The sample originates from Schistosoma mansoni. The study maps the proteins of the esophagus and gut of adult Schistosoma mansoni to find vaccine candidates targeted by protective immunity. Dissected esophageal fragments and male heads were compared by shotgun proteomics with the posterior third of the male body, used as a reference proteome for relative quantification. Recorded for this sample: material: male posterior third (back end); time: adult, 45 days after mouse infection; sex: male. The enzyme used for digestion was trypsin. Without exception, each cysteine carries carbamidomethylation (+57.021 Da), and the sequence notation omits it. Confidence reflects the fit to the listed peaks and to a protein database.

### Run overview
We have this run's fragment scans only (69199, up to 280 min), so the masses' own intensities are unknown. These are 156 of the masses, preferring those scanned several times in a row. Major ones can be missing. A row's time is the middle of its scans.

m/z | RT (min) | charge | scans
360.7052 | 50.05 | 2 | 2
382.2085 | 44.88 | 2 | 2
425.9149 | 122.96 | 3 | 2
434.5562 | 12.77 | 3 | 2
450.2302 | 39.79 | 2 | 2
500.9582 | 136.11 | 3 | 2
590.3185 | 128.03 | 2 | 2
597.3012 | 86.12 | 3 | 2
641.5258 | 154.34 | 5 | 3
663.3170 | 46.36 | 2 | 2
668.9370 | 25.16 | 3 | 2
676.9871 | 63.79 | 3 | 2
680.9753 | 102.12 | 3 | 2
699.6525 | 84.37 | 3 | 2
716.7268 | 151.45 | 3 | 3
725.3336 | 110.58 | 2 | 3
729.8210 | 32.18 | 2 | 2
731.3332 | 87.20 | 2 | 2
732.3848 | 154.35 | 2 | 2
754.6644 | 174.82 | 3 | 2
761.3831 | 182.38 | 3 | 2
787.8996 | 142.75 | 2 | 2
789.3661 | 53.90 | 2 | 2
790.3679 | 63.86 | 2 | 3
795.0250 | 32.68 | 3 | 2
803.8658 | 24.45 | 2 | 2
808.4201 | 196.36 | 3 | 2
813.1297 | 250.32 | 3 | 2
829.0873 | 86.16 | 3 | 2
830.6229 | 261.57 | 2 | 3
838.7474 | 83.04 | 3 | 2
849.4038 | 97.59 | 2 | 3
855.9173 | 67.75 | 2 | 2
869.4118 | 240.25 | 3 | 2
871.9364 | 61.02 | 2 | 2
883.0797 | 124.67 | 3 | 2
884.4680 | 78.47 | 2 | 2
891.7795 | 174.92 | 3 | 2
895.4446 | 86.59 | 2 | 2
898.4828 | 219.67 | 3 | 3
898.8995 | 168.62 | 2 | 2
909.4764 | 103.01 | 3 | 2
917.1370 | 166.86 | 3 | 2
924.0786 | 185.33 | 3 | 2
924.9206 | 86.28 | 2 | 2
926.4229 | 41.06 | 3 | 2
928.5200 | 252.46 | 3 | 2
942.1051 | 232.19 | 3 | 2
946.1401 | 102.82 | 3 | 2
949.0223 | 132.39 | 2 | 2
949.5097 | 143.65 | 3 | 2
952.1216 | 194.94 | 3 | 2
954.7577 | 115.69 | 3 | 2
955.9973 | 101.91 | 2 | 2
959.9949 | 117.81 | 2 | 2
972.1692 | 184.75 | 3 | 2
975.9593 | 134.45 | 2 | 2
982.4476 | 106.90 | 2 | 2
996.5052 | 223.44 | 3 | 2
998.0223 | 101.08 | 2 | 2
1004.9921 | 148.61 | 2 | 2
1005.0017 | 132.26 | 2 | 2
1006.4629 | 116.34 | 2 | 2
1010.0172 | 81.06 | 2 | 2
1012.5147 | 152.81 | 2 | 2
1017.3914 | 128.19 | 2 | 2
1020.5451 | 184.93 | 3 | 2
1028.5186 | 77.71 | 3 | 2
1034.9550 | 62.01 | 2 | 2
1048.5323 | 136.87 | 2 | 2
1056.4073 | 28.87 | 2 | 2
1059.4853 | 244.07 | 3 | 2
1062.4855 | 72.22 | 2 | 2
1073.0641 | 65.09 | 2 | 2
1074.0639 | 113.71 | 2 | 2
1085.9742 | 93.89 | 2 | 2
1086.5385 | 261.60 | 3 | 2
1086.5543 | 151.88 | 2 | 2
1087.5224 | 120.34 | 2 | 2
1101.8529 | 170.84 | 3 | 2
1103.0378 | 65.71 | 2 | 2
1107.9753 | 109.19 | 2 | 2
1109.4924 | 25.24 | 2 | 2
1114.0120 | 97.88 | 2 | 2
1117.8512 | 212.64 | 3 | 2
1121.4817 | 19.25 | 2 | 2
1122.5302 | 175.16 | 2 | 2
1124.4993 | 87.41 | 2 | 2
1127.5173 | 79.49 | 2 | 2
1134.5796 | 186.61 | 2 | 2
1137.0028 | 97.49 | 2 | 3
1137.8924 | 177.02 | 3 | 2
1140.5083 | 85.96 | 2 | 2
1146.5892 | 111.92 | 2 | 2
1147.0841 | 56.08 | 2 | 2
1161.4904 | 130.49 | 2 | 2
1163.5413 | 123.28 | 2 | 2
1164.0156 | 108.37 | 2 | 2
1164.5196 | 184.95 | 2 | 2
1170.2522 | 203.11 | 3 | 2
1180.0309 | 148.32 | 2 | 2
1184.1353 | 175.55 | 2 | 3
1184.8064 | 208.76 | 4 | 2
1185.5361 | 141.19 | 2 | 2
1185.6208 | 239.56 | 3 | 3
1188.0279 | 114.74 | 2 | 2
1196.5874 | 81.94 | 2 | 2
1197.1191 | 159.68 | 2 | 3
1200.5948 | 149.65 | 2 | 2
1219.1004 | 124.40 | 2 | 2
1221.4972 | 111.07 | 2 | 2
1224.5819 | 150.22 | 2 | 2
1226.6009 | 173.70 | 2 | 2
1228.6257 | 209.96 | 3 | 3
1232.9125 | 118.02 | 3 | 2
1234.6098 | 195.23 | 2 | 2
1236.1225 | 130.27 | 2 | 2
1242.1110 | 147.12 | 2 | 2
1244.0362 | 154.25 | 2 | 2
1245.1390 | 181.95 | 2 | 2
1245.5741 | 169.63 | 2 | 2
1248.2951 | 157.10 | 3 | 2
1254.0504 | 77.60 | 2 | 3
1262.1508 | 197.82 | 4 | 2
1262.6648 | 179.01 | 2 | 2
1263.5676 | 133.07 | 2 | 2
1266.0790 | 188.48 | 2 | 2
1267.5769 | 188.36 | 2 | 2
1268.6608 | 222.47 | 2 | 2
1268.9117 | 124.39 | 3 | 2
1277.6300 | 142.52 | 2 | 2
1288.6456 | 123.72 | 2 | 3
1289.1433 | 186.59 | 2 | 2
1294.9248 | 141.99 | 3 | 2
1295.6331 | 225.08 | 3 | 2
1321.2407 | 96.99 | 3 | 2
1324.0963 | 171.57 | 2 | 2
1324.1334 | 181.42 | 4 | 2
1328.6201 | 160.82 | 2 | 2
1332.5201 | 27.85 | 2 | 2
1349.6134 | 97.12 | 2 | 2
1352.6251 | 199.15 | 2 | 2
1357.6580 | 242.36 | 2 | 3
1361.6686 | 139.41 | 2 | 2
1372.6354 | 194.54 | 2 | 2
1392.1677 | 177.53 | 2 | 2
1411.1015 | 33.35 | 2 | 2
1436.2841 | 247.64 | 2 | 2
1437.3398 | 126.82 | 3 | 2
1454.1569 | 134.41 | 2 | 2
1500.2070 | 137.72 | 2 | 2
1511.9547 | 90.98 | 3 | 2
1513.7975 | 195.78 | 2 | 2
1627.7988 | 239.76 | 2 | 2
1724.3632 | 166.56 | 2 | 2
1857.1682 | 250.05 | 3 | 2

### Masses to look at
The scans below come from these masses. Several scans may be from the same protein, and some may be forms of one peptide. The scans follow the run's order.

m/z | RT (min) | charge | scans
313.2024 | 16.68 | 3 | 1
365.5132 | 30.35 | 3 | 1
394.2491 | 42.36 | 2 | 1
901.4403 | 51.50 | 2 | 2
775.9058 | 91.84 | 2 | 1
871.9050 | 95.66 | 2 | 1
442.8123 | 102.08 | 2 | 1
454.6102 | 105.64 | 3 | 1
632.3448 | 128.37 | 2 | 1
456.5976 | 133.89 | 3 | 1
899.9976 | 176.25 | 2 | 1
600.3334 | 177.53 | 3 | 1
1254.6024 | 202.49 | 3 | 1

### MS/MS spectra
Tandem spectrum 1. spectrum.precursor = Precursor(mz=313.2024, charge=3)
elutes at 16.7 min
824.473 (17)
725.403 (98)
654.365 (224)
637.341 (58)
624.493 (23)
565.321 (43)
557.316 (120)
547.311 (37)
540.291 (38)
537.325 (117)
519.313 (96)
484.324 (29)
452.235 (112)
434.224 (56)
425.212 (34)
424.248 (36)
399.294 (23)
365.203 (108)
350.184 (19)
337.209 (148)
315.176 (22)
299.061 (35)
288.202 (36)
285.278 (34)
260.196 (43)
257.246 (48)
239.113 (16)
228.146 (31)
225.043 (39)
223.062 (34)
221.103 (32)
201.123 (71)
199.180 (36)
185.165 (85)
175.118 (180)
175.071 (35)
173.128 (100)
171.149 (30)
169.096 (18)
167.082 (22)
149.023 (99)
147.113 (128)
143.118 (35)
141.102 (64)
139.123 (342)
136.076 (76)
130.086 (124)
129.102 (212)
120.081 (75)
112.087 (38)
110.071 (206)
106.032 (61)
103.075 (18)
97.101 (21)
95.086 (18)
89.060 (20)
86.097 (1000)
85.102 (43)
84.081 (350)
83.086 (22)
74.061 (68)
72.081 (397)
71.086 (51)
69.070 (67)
Peak annotations: y1 +K (147.113), y1^2+ (74.061), y2 +L (260.196), b2 +RA (228.146), b3 +H (365.203), b4 +S (452.235), b5 +I (565.321), y1-18 (129.102), y1-17 (130.086), b4-18 (434.224), b5-18 (547.311), a3 (337.209), a5 (537.325), K-17 immonium (84.081), L/I immonium (86.097), H immonium (110.071), R-17 immonium (112.087)
Candidates:
1. RAHSIILK, very strong, 99%

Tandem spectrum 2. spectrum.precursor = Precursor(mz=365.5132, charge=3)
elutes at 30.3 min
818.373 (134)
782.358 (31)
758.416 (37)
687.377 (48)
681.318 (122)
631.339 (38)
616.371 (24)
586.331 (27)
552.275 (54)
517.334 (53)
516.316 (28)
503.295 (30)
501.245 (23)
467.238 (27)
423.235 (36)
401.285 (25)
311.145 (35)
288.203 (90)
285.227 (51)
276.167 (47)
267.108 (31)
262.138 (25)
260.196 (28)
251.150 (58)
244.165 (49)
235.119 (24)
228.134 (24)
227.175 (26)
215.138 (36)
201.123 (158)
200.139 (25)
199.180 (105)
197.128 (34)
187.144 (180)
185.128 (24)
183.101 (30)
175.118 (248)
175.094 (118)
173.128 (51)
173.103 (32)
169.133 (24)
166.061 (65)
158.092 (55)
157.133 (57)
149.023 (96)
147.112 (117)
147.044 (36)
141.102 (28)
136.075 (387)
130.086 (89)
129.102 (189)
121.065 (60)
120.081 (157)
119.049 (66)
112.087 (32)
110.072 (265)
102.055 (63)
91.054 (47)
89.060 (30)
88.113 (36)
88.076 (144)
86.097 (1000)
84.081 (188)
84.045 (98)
Peak annotations: y1 +R (175.118), y2 +T (276.167), y3 +F (423.235), y4 +E (552.275), y5 +E (681.318), y6 +H (818.373), y1-17 (158.092), int(IH) (251.150), int(HE) (267.108), E-18 immonium (84.045), L/I immonium (86.097), E immonium (102.055), H immonium (110.072), R-17 immonium (112.087), F immonium (120.081), Y immonium (136.075)
Candidates:
1. YIHEEFTR, very strong, 99%

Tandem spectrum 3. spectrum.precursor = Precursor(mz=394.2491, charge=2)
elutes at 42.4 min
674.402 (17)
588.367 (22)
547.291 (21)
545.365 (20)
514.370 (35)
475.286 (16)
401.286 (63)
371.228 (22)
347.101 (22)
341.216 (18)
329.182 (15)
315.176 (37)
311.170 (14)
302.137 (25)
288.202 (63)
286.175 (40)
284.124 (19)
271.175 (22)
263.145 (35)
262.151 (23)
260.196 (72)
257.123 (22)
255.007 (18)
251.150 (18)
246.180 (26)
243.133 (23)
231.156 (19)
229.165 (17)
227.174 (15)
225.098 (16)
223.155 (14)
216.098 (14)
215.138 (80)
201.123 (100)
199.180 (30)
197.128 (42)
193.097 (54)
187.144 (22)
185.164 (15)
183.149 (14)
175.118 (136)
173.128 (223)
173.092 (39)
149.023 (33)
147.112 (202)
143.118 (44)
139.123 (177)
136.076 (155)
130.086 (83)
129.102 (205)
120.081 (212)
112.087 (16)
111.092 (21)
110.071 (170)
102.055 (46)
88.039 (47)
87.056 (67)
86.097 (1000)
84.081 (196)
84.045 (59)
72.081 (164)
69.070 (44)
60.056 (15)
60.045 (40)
Peak annotations: y1 +K (147.112), y2 +L (260.196), y5 +TAL (545.365), y6 +E (674.402), b2 +IE (243.133), y1-18 (129.102), y1-17 (130.086), a2 (215.138), int(TAL) (286.175), E-18 immonium (84.045), K-17 immonium (84.081), L/I immonium (86.097), E immonium (102.055)
Candidates:
1. IETALLK, strong, 95%

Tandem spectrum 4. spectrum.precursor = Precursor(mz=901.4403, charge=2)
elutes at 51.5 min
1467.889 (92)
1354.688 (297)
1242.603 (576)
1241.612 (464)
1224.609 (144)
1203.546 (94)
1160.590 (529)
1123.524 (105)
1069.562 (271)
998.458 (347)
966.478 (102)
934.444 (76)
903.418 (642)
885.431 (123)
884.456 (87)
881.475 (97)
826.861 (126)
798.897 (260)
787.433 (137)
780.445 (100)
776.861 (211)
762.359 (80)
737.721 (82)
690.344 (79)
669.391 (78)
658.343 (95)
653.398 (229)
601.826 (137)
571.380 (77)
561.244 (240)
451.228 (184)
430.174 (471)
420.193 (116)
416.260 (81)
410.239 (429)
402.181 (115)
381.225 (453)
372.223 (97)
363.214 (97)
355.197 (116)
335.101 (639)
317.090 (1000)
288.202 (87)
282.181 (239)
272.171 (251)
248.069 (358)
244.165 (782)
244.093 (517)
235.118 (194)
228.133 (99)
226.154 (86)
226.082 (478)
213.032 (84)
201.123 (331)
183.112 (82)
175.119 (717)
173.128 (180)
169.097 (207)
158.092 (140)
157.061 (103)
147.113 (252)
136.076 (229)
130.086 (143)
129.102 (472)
Peak annotations: y1 +K (147.113), y2 +P (244.165), y3 +H (381.225), y7 (780.445), y8 +T (881.475), y10 +ST (1069.562), y12 +GD (1241.612), y13 +I (1354.688), b2 +SC (248.069), b3 +S (335.101), y1-18 (129.102), y1-17 (130.086), y2-18 (226.154), y3-18 (363.214), b3-18 (317.090), b4-18 (430.174)
Candidates:
1. SCSLIGDSTTTAQVHPK, very strong, 99%

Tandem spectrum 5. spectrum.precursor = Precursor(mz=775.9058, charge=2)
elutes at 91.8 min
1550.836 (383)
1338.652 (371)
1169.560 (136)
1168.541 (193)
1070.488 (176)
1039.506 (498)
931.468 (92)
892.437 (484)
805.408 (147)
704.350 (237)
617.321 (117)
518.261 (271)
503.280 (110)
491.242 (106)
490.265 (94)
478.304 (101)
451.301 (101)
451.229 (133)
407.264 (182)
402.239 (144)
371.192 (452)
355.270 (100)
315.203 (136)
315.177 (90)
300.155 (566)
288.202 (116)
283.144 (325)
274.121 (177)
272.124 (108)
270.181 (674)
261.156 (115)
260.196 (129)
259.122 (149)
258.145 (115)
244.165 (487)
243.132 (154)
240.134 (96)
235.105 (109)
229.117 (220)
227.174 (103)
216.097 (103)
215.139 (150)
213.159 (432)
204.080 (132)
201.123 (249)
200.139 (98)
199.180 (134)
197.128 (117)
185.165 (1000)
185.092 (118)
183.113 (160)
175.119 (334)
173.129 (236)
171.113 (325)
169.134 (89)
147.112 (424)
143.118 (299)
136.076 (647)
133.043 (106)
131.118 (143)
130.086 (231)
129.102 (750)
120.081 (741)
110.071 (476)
Peak annotations: y1 +K (147.112), y2 +P (244.165), y3 +A (315.203), y4 +S (402.239), y5 +T (503.280), y6 +N (617.321), y7 +S (704.350), y8 +T (805.408), y9 +S (892.437), y10 +F (1039.506), y11 +E (1168.541), y13 +GL (1338.652), b2 +VI (213.159), b3 +G (270.181), y1-18 (129.102), y1-17 (130.086), a2 (185.165), int(IG-28) (143.118), int(IG) (171.113), int(LE-28) (215.139), int(NT) (216.097), int(FS) (235.105), int(LE) (243.132), int(GLE) (300.155), F immonium (120.081)
Candidates:
1. VIGLEFSTSNTSAPK, very strong, 99%

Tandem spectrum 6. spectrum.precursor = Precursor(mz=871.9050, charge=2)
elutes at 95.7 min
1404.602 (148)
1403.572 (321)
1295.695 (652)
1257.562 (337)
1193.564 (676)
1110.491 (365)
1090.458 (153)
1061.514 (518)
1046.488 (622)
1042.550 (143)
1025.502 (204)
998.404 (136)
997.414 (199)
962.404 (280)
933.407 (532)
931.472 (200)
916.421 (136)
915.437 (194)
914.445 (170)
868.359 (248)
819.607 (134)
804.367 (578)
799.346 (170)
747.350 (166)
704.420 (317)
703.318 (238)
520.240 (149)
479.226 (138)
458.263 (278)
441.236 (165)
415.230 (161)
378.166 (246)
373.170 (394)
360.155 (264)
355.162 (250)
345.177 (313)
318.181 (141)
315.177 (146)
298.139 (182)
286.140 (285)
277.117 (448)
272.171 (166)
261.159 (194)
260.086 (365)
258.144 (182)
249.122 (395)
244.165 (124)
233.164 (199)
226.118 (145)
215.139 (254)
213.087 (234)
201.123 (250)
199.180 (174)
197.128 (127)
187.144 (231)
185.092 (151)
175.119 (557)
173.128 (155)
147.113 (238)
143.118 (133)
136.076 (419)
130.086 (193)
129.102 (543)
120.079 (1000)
Peak annotations: y1 +K (147.113), y4 +NM[Oxidation]A (479.226), y7 +TCQ (868.359), y8 +E (997.414), y9 +L (1110.491), y10 +F (1257.562), b2 +LS (201.123), b4 +DG (373.170), y1-18 (129.102), y1-17 (130.086), y4-64 (415.230), y6-64 (703.318), y7-64 (804.367), y8-64 (933.407), y9-64 (1046.488), y10-64 (1193.564), b3-18 (298.139), b4-18 (355.162), a2 (173.128), a4 (345.177), int(SDG) (260.086), int(DGL) (286.140), int(GLF) (318.181), F immonium (120.079)
Candidates:
1. LSDGLFLETCQNM[Oxidation]AK, very strong, 99%

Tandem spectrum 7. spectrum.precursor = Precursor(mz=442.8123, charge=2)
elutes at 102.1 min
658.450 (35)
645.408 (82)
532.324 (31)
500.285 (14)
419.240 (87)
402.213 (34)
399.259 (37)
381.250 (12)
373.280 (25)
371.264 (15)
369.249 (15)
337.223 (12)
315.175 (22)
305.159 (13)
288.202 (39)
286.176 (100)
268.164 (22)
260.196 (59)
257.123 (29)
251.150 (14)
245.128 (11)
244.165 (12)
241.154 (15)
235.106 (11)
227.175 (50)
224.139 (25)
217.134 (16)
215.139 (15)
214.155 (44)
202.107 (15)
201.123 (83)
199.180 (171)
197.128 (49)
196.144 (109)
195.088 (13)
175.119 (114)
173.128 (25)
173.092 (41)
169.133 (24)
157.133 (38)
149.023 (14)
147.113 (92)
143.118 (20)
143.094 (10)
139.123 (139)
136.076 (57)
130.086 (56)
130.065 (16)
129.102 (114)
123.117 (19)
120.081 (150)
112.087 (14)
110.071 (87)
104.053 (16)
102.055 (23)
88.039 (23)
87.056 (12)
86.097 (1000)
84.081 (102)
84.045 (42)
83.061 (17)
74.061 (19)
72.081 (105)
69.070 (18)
Peak annotations: y1 +K (147.113), y2 +L (260.196), y3 +I (373.280), y6 +TAI (658.450), b2 +LL (227.175), b4 +TA (399.259), y1-18 (129.102), y1-17 (130.086), b4-18 (381.250), a2 (199.180), a4 (371.264), int(TA) (173.092), int(LT-18) (197.128), int(LT) (215.139), int(LTA-18) (268.164), int(LTA) (286.176), T immonium (74.061), K-17 immonium (84.081), L/I immonium (86.097)
Candidates:
1. LLTAIILK, strong, 90%

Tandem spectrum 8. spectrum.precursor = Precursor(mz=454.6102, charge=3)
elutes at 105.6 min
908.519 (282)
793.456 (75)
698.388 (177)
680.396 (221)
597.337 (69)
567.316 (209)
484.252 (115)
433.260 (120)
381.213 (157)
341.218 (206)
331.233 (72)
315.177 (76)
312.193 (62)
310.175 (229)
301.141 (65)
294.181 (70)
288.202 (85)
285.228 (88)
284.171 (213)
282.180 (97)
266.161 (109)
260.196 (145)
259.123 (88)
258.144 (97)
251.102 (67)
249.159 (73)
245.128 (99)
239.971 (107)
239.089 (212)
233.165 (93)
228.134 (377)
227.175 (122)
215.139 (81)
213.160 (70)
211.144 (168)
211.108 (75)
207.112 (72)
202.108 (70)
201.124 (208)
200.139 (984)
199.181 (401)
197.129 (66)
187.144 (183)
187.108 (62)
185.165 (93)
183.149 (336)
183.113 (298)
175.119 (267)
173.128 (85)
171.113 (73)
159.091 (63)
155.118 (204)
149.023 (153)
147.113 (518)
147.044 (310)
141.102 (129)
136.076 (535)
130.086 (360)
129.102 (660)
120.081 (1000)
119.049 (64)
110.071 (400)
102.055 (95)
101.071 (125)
Peak annotations: y1 +K (147.113), y2 +H (284.171), y3^2+ +E (207.112), y4 +A (484.252), y5 +L (597.337), y6 +T (698.388), y8 +PL (908.519), b2 +II (227.175), b3 +N (341.218), y1-18 (129.102), y1-17 (130.086), y2-18 (266.161), y7-18 (793.456), a2 (199.181), int(PLT-18) (294.181), int(PLT) (312.193), E immonium (102.055), H immonium (110.071)
Candidates:
1. IINIPLTLAEHK, very strong, 99%

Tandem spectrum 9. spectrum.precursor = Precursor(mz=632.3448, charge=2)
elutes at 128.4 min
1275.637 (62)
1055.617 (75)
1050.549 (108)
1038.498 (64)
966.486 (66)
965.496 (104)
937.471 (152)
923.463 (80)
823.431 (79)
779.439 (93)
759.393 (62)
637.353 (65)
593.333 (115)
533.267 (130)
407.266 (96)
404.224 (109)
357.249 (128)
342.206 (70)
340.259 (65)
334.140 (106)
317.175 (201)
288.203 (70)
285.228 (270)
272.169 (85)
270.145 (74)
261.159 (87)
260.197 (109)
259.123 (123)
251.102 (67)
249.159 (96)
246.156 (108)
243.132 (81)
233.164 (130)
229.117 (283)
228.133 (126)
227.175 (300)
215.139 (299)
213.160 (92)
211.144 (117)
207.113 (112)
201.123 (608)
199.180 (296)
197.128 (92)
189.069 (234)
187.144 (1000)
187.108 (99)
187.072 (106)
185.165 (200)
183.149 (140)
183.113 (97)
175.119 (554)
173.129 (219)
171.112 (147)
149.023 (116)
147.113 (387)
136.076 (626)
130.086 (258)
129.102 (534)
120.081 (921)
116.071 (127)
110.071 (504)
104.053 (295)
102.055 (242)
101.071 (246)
Peak annotations: none made
Candidates: unidentified

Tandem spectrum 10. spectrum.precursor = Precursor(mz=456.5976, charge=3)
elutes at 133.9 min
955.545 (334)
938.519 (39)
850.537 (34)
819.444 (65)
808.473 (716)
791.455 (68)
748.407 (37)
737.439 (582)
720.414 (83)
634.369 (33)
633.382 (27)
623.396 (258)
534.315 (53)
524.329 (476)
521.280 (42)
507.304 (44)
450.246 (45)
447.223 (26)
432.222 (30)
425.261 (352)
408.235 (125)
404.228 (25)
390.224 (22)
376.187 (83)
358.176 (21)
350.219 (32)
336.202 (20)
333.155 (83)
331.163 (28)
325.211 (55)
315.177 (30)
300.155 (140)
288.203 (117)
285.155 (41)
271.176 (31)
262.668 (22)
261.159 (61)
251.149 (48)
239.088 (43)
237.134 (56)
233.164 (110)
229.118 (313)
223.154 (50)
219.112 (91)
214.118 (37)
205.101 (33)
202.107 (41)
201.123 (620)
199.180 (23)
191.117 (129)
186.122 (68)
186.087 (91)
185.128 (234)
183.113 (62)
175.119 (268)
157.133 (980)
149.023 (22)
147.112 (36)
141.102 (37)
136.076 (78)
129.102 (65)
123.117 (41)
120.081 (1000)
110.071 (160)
Peak annotations: y1 +R (175.119), y2 +I (288.203), y3 +H (425.261), y4 +V (524.329), y4^2+ (262.668), y5 +V (623.396), y6 +N (737.439), y7 +A (808.473), y8 +F (955.545), b2 +AL (185.128), b3 +D (300.155), y2-17 (271.176), y3-17 (408.235), y4-17 (507.304), y6-17 (720.414), y7-17 (791.455), y8-17 (938.519), a2 (157.133), int(AN) (186.087), int(NV-28) (186.122), int(FA-28) (191.117), int(LD-28) (201.123), int(NV) (214.118), int(FA) (219.112), int(HI-28) (223.154), int(LD) (229.118), int(LF-28) (233.164), int(VH) (237.134), int(HI) (251.149), int(LF) (261.159), int(ANV) (285.155), int(FAN) (333.155), int(VVH) (336.202), int(VHI) (350.219), int(DLF) (376.187), int(FANV) (432.222), int(DLFA) (447.223), int(NVVH) (450.246), H immonium (110.071), F immonium (120.081)
Candidates:
1. ALDLFANVVHIR, very strong, 99%

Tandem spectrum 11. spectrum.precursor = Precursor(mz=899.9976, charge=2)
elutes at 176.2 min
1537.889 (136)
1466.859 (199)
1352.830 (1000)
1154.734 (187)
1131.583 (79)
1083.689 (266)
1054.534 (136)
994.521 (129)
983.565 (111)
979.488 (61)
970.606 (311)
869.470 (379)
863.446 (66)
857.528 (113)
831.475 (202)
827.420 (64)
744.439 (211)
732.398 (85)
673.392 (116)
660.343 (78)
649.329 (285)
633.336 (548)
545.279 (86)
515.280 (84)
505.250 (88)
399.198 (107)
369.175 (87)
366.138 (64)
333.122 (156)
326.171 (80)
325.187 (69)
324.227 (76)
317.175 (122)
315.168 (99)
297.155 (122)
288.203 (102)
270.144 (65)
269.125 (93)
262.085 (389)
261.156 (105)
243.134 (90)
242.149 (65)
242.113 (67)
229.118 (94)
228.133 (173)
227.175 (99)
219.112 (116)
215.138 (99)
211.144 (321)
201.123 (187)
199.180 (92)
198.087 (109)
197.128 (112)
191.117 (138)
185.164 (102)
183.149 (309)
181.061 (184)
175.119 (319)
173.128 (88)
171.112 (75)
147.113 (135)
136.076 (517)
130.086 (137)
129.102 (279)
Peak annotations: y1 +R (175.119), y2 +L (288.203), y6 (673.392), y7 +A (744.439), y8 +L (857.528), y9 +L (970.606), y10 +I (1083.689), y11 +A (1154.734), y13 +PT (1352.830), y14 +N (1466.859), y15 +A (1537.889), b2 +NM[Oxidation] (262.085), b3 +A (333.122), b2-64 (198.087), b3-64 (269.125), int(PTA) (270.144)
Candidates:
1. NM[Oxidation]ANPTAILLASANLLR, very strong, 99%

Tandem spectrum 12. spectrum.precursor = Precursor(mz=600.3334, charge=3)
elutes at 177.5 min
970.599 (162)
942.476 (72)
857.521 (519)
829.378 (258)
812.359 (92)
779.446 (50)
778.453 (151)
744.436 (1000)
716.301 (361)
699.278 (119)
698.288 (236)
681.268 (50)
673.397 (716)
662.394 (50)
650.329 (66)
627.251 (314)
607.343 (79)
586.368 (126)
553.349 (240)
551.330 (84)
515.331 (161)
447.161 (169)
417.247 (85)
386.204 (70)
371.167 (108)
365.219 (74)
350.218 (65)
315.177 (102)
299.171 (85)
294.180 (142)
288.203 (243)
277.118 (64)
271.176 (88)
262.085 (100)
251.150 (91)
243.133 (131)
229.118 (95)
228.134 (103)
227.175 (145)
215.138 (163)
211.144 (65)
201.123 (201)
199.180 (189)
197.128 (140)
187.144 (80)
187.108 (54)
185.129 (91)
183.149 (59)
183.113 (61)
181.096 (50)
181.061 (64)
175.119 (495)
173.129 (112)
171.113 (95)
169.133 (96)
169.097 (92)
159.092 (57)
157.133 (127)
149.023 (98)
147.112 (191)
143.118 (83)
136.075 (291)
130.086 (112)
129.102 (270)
The same neutral mass as scan 11, in a different charge state. Shared peaks include scan 11's b2, y1, y2, y6, y7, y8 and y9.
Peak annotations: y1 +R (175.119), y2 +L (288.203), y4 +NL (515.331), y5 +A (586.368), y6 +S (673.397), y7 +A (744.436), y8 +L (857.521), y9 +L (970.599), b2 +NM[Oxidation] (262.085), b4 +AN (447.161), b7 +PTA (716.301), b8 +I (829.378), b9 +L (942.476), y2-17 (271.176), b6-18 (627.251), b7-18 (698.288), b7-17 (699.278), b8-17 (812.359), int(AI-28) (157.133), int(AI) (185.129), int(IL-28) (199.180), int(IL) (227.175), int(NL) (228.134), int(ANL) (299.171), int(SANL) (386.204)
Candidates:
1. NM[Oxidation]ANPTAILLASANLLR, very strong, 99%

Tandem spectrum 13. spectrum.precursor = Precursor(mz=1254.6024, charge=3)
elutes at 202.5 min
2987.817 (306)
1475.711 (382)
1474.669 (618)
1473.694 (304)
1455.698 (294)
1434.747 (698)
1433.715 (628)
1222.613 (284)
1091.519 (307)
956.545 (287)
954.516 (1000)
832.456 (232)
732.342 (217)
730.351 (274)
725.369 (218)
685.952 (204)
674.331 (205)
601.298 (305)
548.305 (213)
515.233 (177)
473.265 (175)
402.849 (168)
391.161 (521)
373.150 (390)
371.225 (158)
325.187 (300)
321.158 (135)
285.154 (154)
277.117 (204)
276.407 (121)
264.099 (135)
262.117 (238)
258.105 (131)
Peak annotations: y5 (548.305), y8 +NAV (832.456), y14 (1433.715), y21^2+ (1091.519), b2 +EF (277.117), b3 +N (391.161), b3-18 (373.150), int(NAV) (285.154), int(PVQ) (325.187), int(PVQFE) (601.298)
Candidates:
1. EFNVPVQFEEVNFGFSDNLDPNGGLYNAVNSVTK as its M+1 isotope, weak, 45%
2. EFNVPVQFEEVN[Deamidated]FGFSDNLDPNGGLYNAVNSVTK, very weak, 5%

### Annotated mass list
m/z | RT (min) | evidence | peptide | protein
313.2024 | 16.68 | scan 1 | RAHSIILK | Putative fad oxidoreductase (A0A3Q0KKL2)
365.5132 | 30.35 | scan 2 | YIHEEFTR | Putative centaurin alpha (A0A3Q0KKI3)
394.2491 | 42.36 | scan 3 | IETALLK | Isocitrate dehydrogenase [NAD] subunit, mitochondrial (A0A3Q0KCX7)
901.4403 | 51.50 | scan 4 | SCSLIGDSTTTAQVHPK | Putative fad oxidoreductase (A0A3Q0KKL2)
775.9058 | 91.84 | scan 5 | VIGLEFSTSNTSAPK | Putative fad oxidoreductase (A0A3Q0KKL2)
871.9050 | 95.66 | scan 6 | LSDGLFLETCQNM[Oxidation]AK | Isocitrate dehydrogenase [NAD] subunit, mitochondrial (A0A3Q0KCX7)
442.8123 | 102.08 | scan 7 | LLTAIILK | Putative fad oxidoreductase (A0A3Q0KKL2)
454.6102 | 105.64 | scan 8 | IINIPLTLAEHK | Putative centaurin alpha (A0A3Q0KKI3)
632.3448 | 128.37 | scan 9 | unlabelled | -
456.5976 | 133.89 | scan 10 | ALDLFANVVHIR | Isocitrate dehydrogenase [NAD] subunit, mitochondrial (A0A3Q0KCX7)
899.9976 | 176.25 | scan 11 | NM[Oxidation]ANPTAILLASANLLR | Isocitrate dehydrogenase [NAD] subunit, mitochondrial (A0A3Q0KCX7)
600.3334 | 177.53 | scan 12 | NM[Oxidation]ANPTAILLASANLLR | Isocitrate dehydrogenase [NAD] subunit, mitochondrial (A0A3Q0KCX7)
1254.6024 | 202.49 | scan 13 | EFNVPVQFEEVNFGFSDNLDPNGGLYNAVNSVTK as its M+1 isotope (only a guess) | Isocitrate dehydrogenase [NAD] subunit, mitochondrial (A0A3Q0KCX7), if the peptide is right

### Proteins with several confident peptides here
- Scans 1, 4, 5 and 7: 4 peptides of Putative fad oxidoreductase (A0A3Q0KKL2). These scans cover residues 111-127, 152-166, 217-224 and 351-358 of its 402 residues.
- Scans 2 and 8: 2 peptides of Putative centaurin alpha (A0A3Q0KKI3). These scans cover residues 121-128 and 371-382 of its 401 residues.
- Scans 3, 6, 10, 11 and 12: 4 peptides of Isocitrate dehydrogenase [NAD] subunit, mitochondrial (A0A3Q0KCX7). These scans cover residues 124-135, 213-227, 307-323 and 334-340 of its 372 residues. Scan 13 may belong here too.